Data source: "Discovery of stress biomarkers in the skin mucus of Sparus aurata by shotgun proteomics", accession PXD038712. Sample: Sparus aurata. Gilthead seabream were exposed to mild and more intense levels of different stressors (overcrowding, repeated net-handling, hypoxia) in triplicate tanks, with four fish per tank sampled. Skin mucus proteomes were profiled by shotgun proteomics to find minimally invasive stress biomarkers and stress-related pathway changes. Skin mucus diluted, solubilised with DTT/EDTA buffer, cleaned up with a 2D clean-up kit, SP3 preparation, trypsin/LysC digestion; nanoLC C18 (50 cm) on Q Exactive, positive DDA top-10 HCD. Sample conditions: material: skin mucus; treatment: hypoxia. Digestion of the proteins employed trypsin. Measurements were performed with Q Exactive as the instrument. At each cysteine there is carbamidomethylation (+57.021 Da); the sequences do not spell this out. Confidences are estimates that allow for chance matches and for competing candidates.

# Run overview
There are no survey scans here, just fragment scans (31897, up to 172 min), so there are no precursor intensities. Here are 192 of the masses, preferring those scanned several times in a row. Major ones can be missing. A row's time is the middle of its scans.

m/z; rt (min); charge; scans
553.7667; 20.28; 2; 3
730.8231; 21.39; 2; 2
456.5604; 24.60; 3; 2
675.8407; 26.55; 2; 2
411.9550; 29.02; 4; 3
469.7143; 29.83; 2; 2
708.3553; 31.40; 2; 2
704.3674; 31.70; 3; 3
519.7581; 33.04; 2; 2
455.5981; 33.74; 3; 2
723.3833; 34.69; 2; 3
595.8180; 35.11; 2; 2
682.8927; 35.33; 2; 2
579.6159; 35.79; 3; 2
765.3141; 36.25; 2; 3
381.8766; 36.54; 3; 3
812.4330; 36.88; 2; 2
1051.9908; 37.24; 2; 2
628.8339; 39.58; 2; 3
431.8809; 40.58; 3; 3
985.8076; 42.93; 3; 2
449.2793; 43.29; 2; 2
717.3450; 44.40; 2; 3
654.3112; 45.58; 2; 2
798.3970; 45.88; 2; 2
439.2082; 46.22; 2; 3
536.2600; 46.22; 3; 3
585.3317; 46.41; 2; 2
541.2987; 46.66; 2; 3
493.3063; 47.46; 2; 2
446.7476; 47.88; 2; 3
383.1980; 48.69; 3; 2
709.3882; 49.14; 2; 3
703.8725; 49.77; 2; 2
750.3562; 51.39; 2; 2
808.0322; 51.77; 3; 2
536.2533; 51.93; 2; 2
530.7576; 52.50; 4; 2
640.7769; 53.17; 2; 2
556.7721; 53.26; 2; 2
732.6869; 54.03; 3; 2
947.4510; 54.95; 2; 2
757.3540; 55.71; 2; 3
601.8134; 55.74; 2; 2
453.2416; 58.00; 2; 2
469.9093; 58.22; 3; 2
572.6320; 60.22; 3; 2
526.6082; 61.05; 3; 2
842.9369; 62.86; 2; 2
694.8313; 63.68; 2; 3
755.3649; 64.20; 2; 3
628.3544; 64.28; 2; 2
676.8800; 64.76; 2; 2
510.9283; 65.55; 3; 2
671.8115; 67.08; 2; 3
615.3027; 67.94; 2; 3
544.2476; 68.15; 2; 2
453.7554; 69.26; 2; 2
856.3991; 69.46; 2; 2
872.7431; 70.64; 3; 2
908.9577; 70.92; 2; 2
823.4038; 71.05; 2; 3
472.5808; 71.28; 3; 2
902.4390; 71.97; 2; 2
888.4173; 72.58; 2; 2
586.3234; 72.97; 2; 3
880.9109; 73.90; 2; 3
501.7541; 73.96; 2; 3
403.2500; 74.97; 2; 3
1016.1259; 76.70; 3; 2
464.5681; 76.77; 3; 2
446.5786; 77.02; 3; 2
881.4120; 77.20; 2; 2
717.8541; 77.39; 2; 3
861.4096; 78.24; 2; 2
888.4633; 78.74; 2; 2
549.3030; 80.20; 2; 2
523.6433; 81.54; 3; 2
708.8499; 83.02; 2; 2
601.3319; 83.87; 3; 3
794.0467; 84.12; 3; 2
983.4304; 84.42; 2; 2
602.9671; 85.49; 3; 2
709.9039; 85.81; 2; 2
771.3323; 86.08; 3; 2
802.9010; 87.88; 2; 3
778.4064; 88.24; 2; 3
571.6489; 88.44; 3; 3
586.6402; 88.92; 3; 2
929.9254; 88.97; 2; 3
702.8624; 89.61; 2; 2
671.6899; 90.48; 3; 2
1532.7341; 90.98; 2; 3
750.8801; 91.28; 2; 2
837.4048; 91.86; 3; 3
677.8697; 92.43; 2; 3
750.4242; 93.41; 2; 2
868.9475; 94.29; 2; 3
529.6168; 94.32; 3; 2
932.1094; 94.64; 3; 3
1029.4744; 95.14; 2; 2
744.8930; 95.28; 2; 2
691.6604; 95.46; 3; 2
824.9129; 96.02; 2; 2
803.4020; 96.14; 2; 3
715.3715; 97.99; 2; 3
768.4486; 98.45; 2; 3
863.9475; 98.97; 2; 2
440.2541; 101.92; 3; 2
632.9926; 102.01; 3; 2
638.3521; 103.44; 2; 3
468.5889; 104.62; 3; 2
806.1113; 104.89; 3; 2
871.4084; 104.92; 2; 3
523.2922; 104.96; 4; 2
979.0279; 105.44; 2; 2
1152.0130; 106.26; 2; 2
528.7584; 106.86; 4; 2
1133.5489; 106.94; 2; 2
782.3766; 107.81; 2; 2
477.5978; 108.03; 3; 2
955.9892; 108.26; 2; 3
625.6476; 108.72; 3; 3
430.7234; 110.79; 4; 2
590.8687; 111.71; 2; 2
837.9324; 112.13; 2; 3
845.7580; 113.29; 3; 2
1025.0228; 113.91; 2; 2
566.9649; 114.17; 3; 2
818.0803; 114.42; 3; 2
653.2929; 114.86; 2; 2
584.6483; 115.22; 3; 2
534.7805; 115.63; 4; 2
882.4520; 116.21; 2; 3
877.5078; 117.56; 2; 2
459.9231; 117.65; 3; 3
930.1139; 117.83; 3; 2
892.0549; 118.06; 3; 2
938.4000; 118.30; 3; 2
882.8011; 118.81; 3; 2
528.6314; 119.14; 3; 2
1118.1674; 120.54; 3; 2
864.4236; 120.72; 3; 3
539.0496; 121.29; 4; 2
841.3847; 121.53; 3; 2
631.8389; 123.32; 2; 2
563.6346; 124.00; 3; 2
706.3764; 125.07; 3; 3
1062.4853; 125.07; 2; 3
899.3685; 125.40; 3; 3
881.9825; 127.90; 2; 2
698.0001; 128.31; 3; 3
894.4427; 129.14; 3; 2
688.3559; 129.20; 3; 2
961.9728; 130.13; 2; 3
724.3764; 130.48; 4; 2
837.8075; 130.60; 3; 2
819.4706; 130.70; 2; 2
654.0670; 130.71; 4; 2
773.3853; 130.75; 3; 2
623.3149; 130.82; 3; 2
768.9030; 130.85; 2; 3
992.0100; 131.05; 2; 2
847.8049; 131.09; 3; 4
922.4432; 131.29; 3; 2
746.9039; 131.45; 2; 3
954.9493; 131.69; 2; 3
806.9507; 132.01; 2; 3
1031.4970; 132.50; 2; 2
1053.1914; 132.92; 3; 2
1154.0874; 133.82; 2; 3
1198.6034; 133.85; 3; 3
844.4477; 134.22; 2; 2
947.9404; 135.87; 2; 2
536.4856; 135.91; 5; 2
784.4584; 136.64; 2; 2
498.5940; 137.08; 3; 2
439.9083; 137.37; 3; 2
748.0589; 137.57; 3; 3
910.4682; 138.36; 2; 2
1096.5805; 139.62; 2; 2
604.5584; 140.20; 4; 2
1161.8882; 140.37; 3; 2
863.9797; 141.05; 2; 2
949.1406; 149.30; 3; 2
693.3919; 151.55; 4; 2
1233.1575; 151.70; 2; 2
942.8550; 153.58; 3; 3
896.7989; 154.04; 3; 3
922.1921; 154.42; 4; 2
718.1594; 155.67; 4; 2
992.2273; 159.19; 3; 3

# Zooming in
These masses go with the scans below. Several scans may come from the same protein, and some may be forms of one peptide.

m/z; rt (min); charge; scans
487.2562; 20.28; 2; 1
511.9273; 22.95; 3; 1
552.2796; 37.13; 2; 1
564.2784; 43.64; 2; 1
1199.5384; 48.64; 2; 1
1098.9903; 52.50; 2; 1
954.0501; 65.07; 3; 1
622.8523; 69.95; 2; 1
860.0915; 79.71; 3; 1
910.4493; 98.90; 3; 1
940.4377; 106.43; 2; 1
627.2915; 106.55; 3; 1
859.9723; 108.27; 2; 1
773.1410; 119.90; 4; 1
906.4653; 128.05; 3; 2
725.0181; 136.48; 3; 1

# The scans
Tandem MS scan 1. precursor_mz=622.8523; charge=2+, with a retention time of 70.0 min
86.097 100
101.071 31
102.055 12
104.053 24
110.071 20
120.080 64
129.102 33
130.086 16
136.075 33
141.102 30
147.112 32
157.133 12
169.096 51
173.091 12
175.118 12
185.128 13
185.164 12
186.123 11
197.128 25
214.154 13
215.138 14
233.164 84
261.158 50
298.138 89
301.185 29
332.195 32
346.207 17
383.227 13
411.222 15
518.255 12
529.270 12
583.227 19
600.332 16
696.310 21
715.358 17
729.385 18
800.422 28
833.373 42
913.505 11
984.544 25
Potential peptides:
#1 FIALATVNNPGK 0.99
From: CWF19-like protein 1 (CWF19L1, A0A671YAG3)
Fragment matches: 86.097 immonium L/I, 120.080 immonium F, 129.102 y1-18, 130.086 y1-17, 147.112 y1, 157.133 internal IA-28, 173.091 internal AT, 185.128 internal IA, 186.123 y2-18, 233.164 a2, 261.158 b2, 301.185 y3, 332.195 b3, 529.270 y5, 729.385 y7, 800.422 y8, 913.505 y9, 984.544 y10

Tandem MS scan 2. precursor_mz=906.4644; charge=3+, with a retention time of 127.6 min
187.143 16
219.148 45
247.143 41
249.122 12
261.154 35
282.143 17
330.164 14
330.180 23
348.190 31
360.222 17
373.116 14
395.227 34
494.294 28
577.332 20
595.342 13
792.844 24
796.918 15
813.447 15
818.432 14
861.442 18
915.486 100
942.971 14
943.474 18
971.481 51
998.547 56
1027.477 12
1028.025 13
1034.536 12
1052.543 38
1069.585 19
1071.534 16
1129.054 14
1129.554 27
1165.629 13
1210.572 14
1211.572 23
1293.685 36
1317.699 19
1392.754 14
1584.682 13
Potential peptides:
#1 VFTLDSLGYEAEVGAIHPGGTTAAVGGK 0.99
From: WD repeat domain 1 (WDR1, A0A671UFW9)
Fragment matches: 219.148 a2, 247.143 b2, 249.122 internal FT, 261.154 y3, 330.164 internal TLD, 330.180 b3-18, 348.190 b3, 360.222 y4, 796.918 y18(2+), 818.432 y10, 861.442 y19(2+), 915.486 y11, 942.971 y20(2+), 943.474 y20(2+)+i, 971.481 y21(2+), 1028.025 y22(2+), 1034.536 y12-18, 1052.543 y12, 1071.534 y23(2+), 1129.054 y24(2+), 1129.554 y24(2+)+i, 1165.629 y13, 1293.685 y15, 1392.754 y16

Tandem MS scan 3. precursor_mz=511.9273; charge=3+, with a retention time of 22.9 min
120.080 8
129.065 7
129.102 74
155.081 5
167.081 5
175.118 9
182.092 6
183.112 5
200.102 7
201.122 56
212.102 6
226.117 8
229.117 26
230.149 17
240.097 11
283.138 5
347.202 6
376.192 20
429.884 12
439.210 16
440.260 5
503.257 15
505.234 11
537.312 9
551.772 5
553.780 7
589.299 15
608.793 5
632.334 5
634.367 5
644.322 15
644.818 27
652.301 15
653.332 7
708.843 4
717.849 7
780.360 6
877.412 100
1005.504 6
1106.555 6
Potential peptides:
#1 VEQATKPQFESGGR 0.99
From: RNA binding motif protein X-linked (rbmx, A0A671UZJ1)
Fragment matches: 120.080 immonium F, 175.118 y1, 200.102 internal QA, 201.122 a2, 226.117 internal PQ, 229.117 b2, 230.149 internal TK, 376.192 y4, 439.210 y8(2+), 503.257 y9(2+), 505.234 y5, 553.780 y10(2+), 589.299 y11(2+), 644.322 y12-18(2+), 644.818 y12-17(2+), 652.301 y6, 653.332 y12(2+), 708.843 y13-18(2+), 717.849 y13(2+), 780.360 y7, 877.412 y8, 1005.504 y9, 1106.555 y10

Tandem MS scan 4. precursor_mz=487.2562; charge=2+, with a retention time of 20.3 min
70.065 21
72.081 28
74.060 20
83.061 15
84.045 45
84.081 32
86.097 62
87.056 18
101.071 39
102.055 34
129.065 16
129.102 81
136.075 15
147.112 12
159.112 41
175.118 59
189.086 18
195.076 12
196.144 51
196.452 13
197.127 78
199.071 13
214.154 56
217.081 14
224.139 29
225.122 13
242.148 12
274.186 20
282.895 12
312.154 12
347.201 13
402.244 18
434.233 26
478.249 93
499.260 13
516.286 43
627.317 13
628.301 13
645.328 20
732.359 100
Potential peptides:
#1 QLSENQVR 0.99
From: Serine/threonine-protein phosphatase (LOC115581371, A0A671UL29)
Fragment matches: 72.081 immonium V, 84.045 immonium E-18, 86.097 immonium L/I, 87.056 immonium N, 101.071 a1, 102.055 immonium E, 175.118 y1, 189.086 internal SE-28, 199.071 internal SE-18, 214.154 a2, 217.081 internal SE, 224.139 b2-18, 225.122 b2-17, 242.148 b2, 274.186 y2, 312.154 b3-17, 402.244 y3, 478.249 prec-18(2+), 499.260 y4-17, 516.286 y4, 627.317 y5-18, 628.301 y5-17, 645.328 y5, 732.359 y6

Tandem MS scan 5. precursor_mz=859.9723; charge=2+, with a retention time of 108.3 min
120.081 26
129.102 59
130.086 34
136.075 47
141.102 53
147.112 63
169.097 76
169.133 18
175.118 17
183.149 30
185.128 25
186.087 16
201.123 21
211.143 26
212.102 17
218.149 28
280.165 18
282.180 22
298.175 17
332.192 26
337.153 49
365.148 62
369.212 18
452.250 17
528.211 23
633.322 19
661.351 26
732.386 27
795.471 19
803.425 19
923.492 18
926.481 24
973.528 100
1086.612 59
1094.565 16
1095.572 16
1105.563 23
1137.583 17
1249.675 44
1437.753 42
Potential peptides:
#1 APISTYILGAAGQETVK 0.99
From: CWF19-like protein 1 (CWF19L1, A0A671YAG3)
Fragment matches: 129.102 y1-18, 130.086 y1-17, 136.075 immonium Y, 141.102 a2, 147.112 y1, 169.097 b2, 183.149 internal PI-28, 186.087 internal GQ, 201.123 internal IS, 211.143 internal PI, 280.165 internal PIS-18, 282.180 b3, 298.175 internal PIS, 369.212 b4, 452.250 b5-18, 633.322 b6, 661.351 y6, 732.386 y7, 803.425 y8, 973.528 y10, 1086.612 y11, 1249.675 y12, 1437.753 y14

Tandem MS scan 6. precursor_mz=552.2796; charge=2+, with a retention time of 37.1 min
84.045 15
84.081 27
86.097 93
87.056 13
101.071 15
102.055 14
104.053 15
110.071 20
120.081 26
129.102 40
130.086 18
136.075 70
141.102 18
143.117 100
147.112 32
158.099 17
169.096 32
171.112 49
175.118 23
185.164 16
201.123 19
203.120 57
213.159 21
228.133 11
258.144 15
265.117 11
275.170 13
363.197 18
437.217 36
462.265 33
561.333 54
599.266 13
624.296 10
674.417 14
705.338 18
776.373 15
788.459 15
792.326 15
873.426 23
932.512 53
Potential peptides:
#1 VLVCGDVEGR 0.70
#2 another sequence or form 0.30
From: CWF19-like protein 1 (CWF19L1, A0A671YAG3), if the peptide is right
Fragment matches: 84.045 immonium E-18, 86.097 immonium L/I, 102.055 immonium E, 175.118 y1, 185.164 a2, 213.159 b2, 792.326 y7

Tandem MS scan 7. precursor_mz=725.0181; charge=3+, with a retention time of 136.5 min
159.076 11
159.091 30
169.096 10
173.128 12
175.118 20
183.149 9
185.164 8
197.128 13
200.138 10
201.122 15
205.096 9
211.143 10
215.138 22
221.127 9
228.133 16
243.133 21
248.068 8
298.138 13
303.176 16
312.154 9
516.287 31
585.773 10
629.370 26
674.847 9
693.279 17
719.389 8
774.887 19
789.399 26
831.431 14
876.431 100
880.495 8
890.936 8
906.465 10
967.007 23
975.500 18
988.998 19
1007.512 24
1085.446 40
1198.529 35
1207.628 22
Potential peptides:
#1 ASSFPHDVEDLVSCLNVRQ 0.99
From: Alpha-2-macroglobulin domain-containing protein (LOC115568597, A0A671V1M2)
Fragment matches: 159.076 b2, 200.138 internal LN-28, 228.133 internal LN, 248.068 internal SC, 303.176 y2, 516.287 y4, 629.370 y5, 693.279 internal PHDVED, 789.399 y6, 876.431 y7, 890.936 y15(2+), 975.500 y8, 1085.446 b10, 1198.529 b11

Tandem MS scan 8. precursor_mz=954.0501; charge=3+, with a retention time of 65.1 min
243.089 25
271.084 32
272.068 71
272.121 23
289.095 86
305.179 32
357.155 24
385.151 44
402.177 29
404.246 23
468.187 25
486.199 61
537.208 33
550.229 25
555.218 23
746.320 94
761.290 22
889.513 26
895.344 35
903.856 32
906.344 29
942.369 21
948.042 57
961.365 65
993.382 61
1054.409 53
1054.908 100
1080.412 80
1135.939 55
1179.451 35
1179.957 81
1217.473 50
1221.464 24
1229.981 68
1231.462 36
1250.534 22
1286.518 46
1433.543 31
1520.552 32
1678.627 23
Potential peptides:
#1 QCITSYWDQSASSEHSSCPQCGER 0.99
From: a variant or close relative of NACHT domain-containing protein (A0A671W4P2)
Fragment matches: 271.084 b2-18, 272.068 b2-17, 289.095 b2, 385.151 b3-17, 402.177 b3, 486.199 b4-17, 746.320 y6, 895.344 y16-17(2+), 903.856 y16(2+), 906.344 y7, 948.042 prec-18(3+), 961.365 y17(2+), 993.382 y8, 1080.412 y9, 1135.939 y19(2+), 1179.451 y20(2+), 1179.957 y20(2+)+i, 1217.473 y10, 1221.464 y21-17(2+), 1229.981 y21(2+), 1286.518 y22(2+), 1433.543 y12, 1678.627 y15

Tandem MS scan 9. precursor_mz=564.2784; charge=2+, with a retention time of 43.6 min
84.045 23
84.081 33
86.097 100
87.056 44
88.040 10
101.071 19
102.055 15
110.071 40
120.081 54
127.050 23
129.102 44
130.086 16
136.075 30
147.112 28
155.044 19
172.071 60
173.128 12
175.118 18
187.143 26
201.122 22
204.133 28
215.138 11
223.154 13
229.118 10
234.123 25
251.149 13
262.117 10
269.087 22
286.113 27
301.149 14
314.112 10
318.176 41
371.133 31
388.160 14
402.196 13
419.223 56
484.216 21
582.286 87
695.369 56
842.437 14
Potential peptides:
#1 GNNFLYTNGK 0.99
From: WD repeat domain 1 (WDR1, A0A671UFW9)
Fragment matches: 84.081 immonium K-17, 86.097 immonium L/I, 87.056 immonium N, 120.081 immonium F, 129.102 y1-18, 130.086 y1-17, 136.075 immonium Y, 147.112 y1, 155.044 b2-17, 172.071 b2, 204.133 y2, 234.123 internal NF-28, 262.117 internal NF, 269.087 b3-17, 286.113 b3, 301.149 y3-17, 318.176 y3, 402.196 y4-17, 419.223 y4, 582.286 y5, 695.369 y6, 842.437 y7

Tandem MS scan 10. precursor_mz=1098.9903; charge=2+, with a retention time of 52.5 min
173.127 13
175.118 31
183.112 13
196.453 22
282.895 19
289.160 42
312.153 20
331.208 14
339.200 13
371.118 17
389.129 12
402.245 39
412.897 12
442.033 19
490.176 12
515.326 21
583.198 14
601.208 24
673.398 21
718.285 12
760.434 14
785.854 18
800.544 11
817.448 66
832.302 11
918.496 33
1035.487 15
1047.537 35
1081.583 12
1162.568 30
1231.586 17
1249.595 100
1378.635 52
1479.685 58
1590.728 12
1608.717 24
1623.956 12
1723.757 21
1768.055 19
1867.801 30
Potential peptides:
#1 VTEGSDETESDETGSGTLLNR 0.99
From: a variant or close relative of NACHT domain-containing protein (A0A671W4P2)
Fragment matches: 173.127 a2, 175.118 y1, 183.112 b2-18, 289.160 y2, 312.153 b3-18, 389.129 internal EGSD, 402.245 y3, 515.326 y4, 673.398 y6, 718.285 b7, 760.434 y7, 817.448 y8, 918.496 y9, 1047.537 y10, 1162.568 y11, 1231.586 y12-18, 1249.595 y12, 1378.635 y13, 1479.685 y14, 1590.728 y15-18, 1608.717 y15, 1723.757 y16, 1867.801 y18

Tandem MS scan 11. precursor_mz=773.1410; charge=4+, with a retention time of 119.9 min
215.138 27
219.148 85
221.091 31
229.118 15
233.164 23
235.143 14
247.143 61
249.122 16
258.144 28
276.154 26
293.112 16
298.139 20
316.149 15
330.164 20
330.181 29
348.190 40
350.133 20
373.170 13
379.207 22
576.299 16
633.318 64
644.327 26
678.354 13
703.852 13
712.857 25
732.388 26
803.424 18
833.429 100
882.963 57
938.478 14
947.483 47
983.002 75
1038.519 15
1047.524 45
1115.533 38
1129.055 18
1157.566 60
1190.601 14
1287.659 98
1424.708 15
Relative to scan 2, this peptide measures about 372.16 Da heavier. Recurring here: scan 2's b2 and b3. Moved by the same mass, divided by the ion's charge: scan 2's y3 to 633.318 (y6 here), y4 to 732.388 (y7 here), y10 to 1190.601 (y13 here), y11 to 1287.659 (y14 here), y18(2+) to 983.002 (y21(2+) here).
Potential peptides:
#1 VFTLDSLGYEAEVGAIHPGGTTAAVGGKDEK 0.99
From: WD repeat domain 1 (WDR1, A0A671UFW9)
Fragment matches: 215.138 internal TL, 219.148 a2, 221.091 internal GY, 229.118 internal LD, 247.143 b2, 249.122 internal FT, 258.144 y2-18, 276.154 y2, 293.112 internal YE, 298.139 internal LDS-18, 316.149 internal LDS, 330.164 internal TLD, 330.181 b3-18, 348.190 b3, 350.133 internal GYE, 373.170 y3-18, 379.207 internal GAIH, 576.299 b5, 633.318 y6, 644.327 y14(2+), 703.852 y15-18(2+), 712.857 y15(2+), 732.388 y7, 803.424 y8, 882.963 y19(2+), 938.478 y20-18(2+), 947.483 y20(2+), 983.002 y21(2+), 1038.519 y22-18(2+), 1047.524 y22(2+), 1129.055 y23(2+), 1157.566 y24(2+), 1190.601 y13, 1287.659 y14

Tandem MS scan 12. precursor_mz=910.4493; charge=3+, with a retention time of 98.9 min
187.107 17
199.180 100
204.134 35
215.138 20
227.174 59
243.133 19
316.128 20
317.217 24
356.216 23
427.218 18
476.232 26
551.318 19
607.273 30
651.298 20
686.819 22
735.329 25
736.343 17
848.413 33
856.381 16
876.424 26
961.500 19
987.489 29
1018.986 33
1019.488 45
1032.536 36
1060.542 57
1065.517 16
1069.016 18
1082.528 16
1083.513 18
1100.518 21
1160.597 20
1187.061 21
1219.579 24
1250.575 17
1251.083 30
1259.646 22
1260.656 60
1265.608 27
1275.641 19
Potential peptides: unknown

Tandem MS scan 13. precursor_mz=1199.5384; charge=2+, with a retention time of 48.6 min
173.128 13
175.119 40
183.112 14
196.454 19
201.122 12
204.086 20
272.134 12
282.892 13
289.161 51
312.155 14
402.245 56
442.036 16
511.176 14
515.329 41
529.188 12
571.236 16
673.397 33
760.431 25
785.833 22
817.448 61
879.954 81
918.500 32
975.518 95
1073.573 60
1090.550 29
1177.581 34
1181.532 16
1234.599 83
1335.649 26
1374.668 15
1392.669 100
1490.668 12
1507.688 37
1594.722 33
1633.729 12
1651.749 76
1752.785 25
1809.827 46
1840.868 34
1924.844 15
Potential peptides:
#1 VTEGSDGTGSDGTGSDGTGSGTLLNR 0.99
From: a variant or close relative of NACHT domain-containing protein (A0A671W4P2)
Fragment matches: 173.128 a2, 175.119 y1, 183.112 b2-18, 201.122 b2, 272.134 y2-17, 289.161 y2, 312.155 b3-18, 402.245 y3, 515.329 y4, 571.236 b6-18, 673.397 y6, 760.431 y7, 817.448 y8, 918.500 y9, 975.518 y10, 1090.550 y11, 1177.581 y12, 1234.599 y13, 1335.649 y14, 1374.668 y15-18, 1392.669 y15, 1490.668 y16-17, 1507.688 y16, 1594.722 y17, 1633.729 y18-18, 1651.749 y18, 1752.785 y19, 1809.827 y20, 1924.844 y21

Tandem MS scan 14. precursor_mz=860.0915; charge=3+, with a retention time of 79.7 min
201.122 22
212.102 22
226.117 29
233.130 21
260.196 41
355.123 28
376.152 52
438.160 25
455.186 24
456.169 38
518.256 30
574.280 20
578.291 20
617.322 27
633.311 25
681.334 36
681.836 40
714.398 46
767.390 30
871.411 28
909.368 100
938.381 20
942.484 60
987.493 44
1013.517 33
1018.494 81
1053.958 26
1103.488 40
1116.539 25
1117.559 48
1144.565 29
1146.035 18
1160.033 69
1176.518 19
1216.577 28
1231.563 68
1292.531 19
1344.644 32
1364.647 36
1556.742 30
Potential peptides:
#1 YDEGRETSPQELTEADREVLLK 0.90
From: a variant or close relative of NACHT domain-containing protein (A0A671W4P2)
Fragment matches: 260.196 y2, 767.390 y20(3+), 938.381 b8, 1053.958 b18(2+), 1103.488 b19(2+), 1160.033 b20(2+), 1216.577 b21(2+), 1292.531 b11
Probable co-eluting peptide: VGTVGYMAPEVINNEK (2+), giving 617.322 y5, 942.484 y8, 1013.517 y9, 1144.565 y10, 1364.647 y12

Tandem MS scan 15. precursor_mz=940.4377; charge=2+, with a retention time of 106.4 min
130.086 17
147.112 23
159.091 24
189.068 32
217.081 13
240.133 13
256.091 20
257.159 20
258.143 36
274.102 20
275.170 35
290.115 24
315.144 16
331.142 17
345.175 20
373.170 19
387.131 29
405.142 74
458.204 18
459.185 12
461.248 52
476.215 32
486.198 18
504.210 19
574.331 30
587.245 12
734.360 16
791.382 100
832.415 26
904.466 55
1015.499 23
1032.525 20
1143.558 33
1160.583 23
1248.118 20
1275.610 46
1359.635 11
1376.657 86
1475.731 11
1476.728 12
Potential peptides:
#1 MGTDVTDQQLGCLWQK 0.99
From: WD repeat domain 1 (WDR1, A0A671UFW9)
Fragment matches: 130.086 y1-17, 147.112 y1, 159.091 immonium W, 189.068 b2, 217.081 internal TD, 256.091 internal GTD-18, 257.159 y2-18, 258.143 y2-17, 274.102 internal GTD, 275.170 y2, 290.115 b3, 315.144 internal WQ, 331.142 internal LGC, 373.170 internal GTDV, 387.131 b4-18, 405.142 b4, 461.248 y3, 476.215 a5, 486.198 b5-18, 504.210 b5, 574.331 y4, 587.245 b6-18, 734.360 y5, 791.382 y6, 904.466 y7, 1015.499 y8-17, 1032.525 y8, 1143.558 y9-17, 1160.583 y9, 1275.610 y10, 1359.635 y11-17, 1376.657 y11, 1475.731 y12, 1476.728 y12+i

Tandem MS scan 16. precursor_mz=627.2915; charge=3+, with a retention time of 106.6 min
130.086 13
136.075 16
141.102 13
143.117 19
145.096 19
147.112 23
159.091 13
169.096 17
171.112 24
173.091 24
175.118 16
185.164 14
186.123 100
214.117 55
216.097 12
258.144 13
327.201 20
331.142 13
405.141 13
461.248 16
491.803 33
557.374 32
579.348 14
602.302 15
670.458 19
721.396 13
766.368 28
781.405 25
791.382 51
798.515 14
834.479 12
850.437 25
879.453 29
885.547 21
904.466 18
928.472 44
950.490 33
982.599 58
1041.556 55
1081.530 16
The same neutral mass as scan 15, at another charge and at about the same time. Recurring here: that scan's b4, y1, y3, y6 and y7.
Potential peptides:
#1 MGTDVTDQQLGCLWQK 0.90
From: WD repeat domain 1 (WDR1, A0A671UFW9)
Fragment matches: 130.086 y1-17, 147.112 y1, 159.091 immonium W, 258.144 y2-17, 405.141 b4, 461.248 y3, 791.382 y6, 904.466 y7

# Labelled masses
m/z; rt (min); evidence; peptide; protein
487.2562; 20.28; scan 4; QLSENQVR; Serine/threonine-protein phosphatase (A0A671UL29)
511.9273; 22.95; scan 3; VEQATKPQFESGGR; rbmx
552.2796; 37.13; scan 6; VLVCGDVEGR (uncertain); CWF19L1, if the peptide is right
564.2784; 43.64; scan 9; GNNFLYTNGK; WDR1
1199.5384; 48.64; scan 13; VTEGSDGTGSDGTGSDGTGSGTLLNR; a variant or close relative of NACHT domain-containing protein (A0A671W4P2)
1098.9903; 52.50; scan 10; VTEGSDETESDETGSGTLLNR; a variant or close relative of NACHT domain-containing protein (A0A671W4P2)
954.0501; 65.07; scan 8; QCITSYWDQSASSEHSSCPQCGER; a variant or close relative of NACHT domain-containing protein (A0A671W4P2)
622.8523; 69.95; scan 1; FIALATVNNPGK; CWF19L1
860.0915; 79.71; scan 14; YDEGRETSPQELTEADREVLLK; a variant or close relative of NACHT domain-containing protein (A0A671W4P2)
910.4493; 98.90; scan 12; no label; -
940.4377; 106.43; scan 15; MGTDVTDQQLGCLWQK; WDR1
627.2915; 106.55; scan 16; MGTDVTDQQLGCLWQK; WDR1
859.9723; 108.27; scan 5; APISTYILGAAGQETVK; CWF19L1
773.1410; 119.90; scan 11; VFTLDSLGYEAEVGAIHPGGTTAAVGGKDEK; WDR1
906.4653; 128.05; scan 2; VFTLDSLGYEAEVGAIHPGGTTAAVGGK; WDR1
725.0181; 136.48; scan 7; ASSFPHDVEDLVSCLNVRQ; Alpha-2-macroglobulin domain-containing protein (A0A671V1M2)

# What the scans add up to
- Scans 1 and 5: 2 peptides of CWF19-like protein 1 (CWF19L1, A0A671YAG3). These scans cover residues 65-81 and 224-235 of its 558 residues. Scan 6 may belong here too.
- Scans 2, 9, 11, 15 and 16: 4 peptides of WD repeat domain 1 (WDR1, A0A671UFW9). These scans cover residues 28-37, 273-288 and 438-468 of its 602 residues.
- Scans 8, 10, 13 and 14: 4 peptides of NACHT domain-containing protein (A0A671W4P2) or of its close relatives.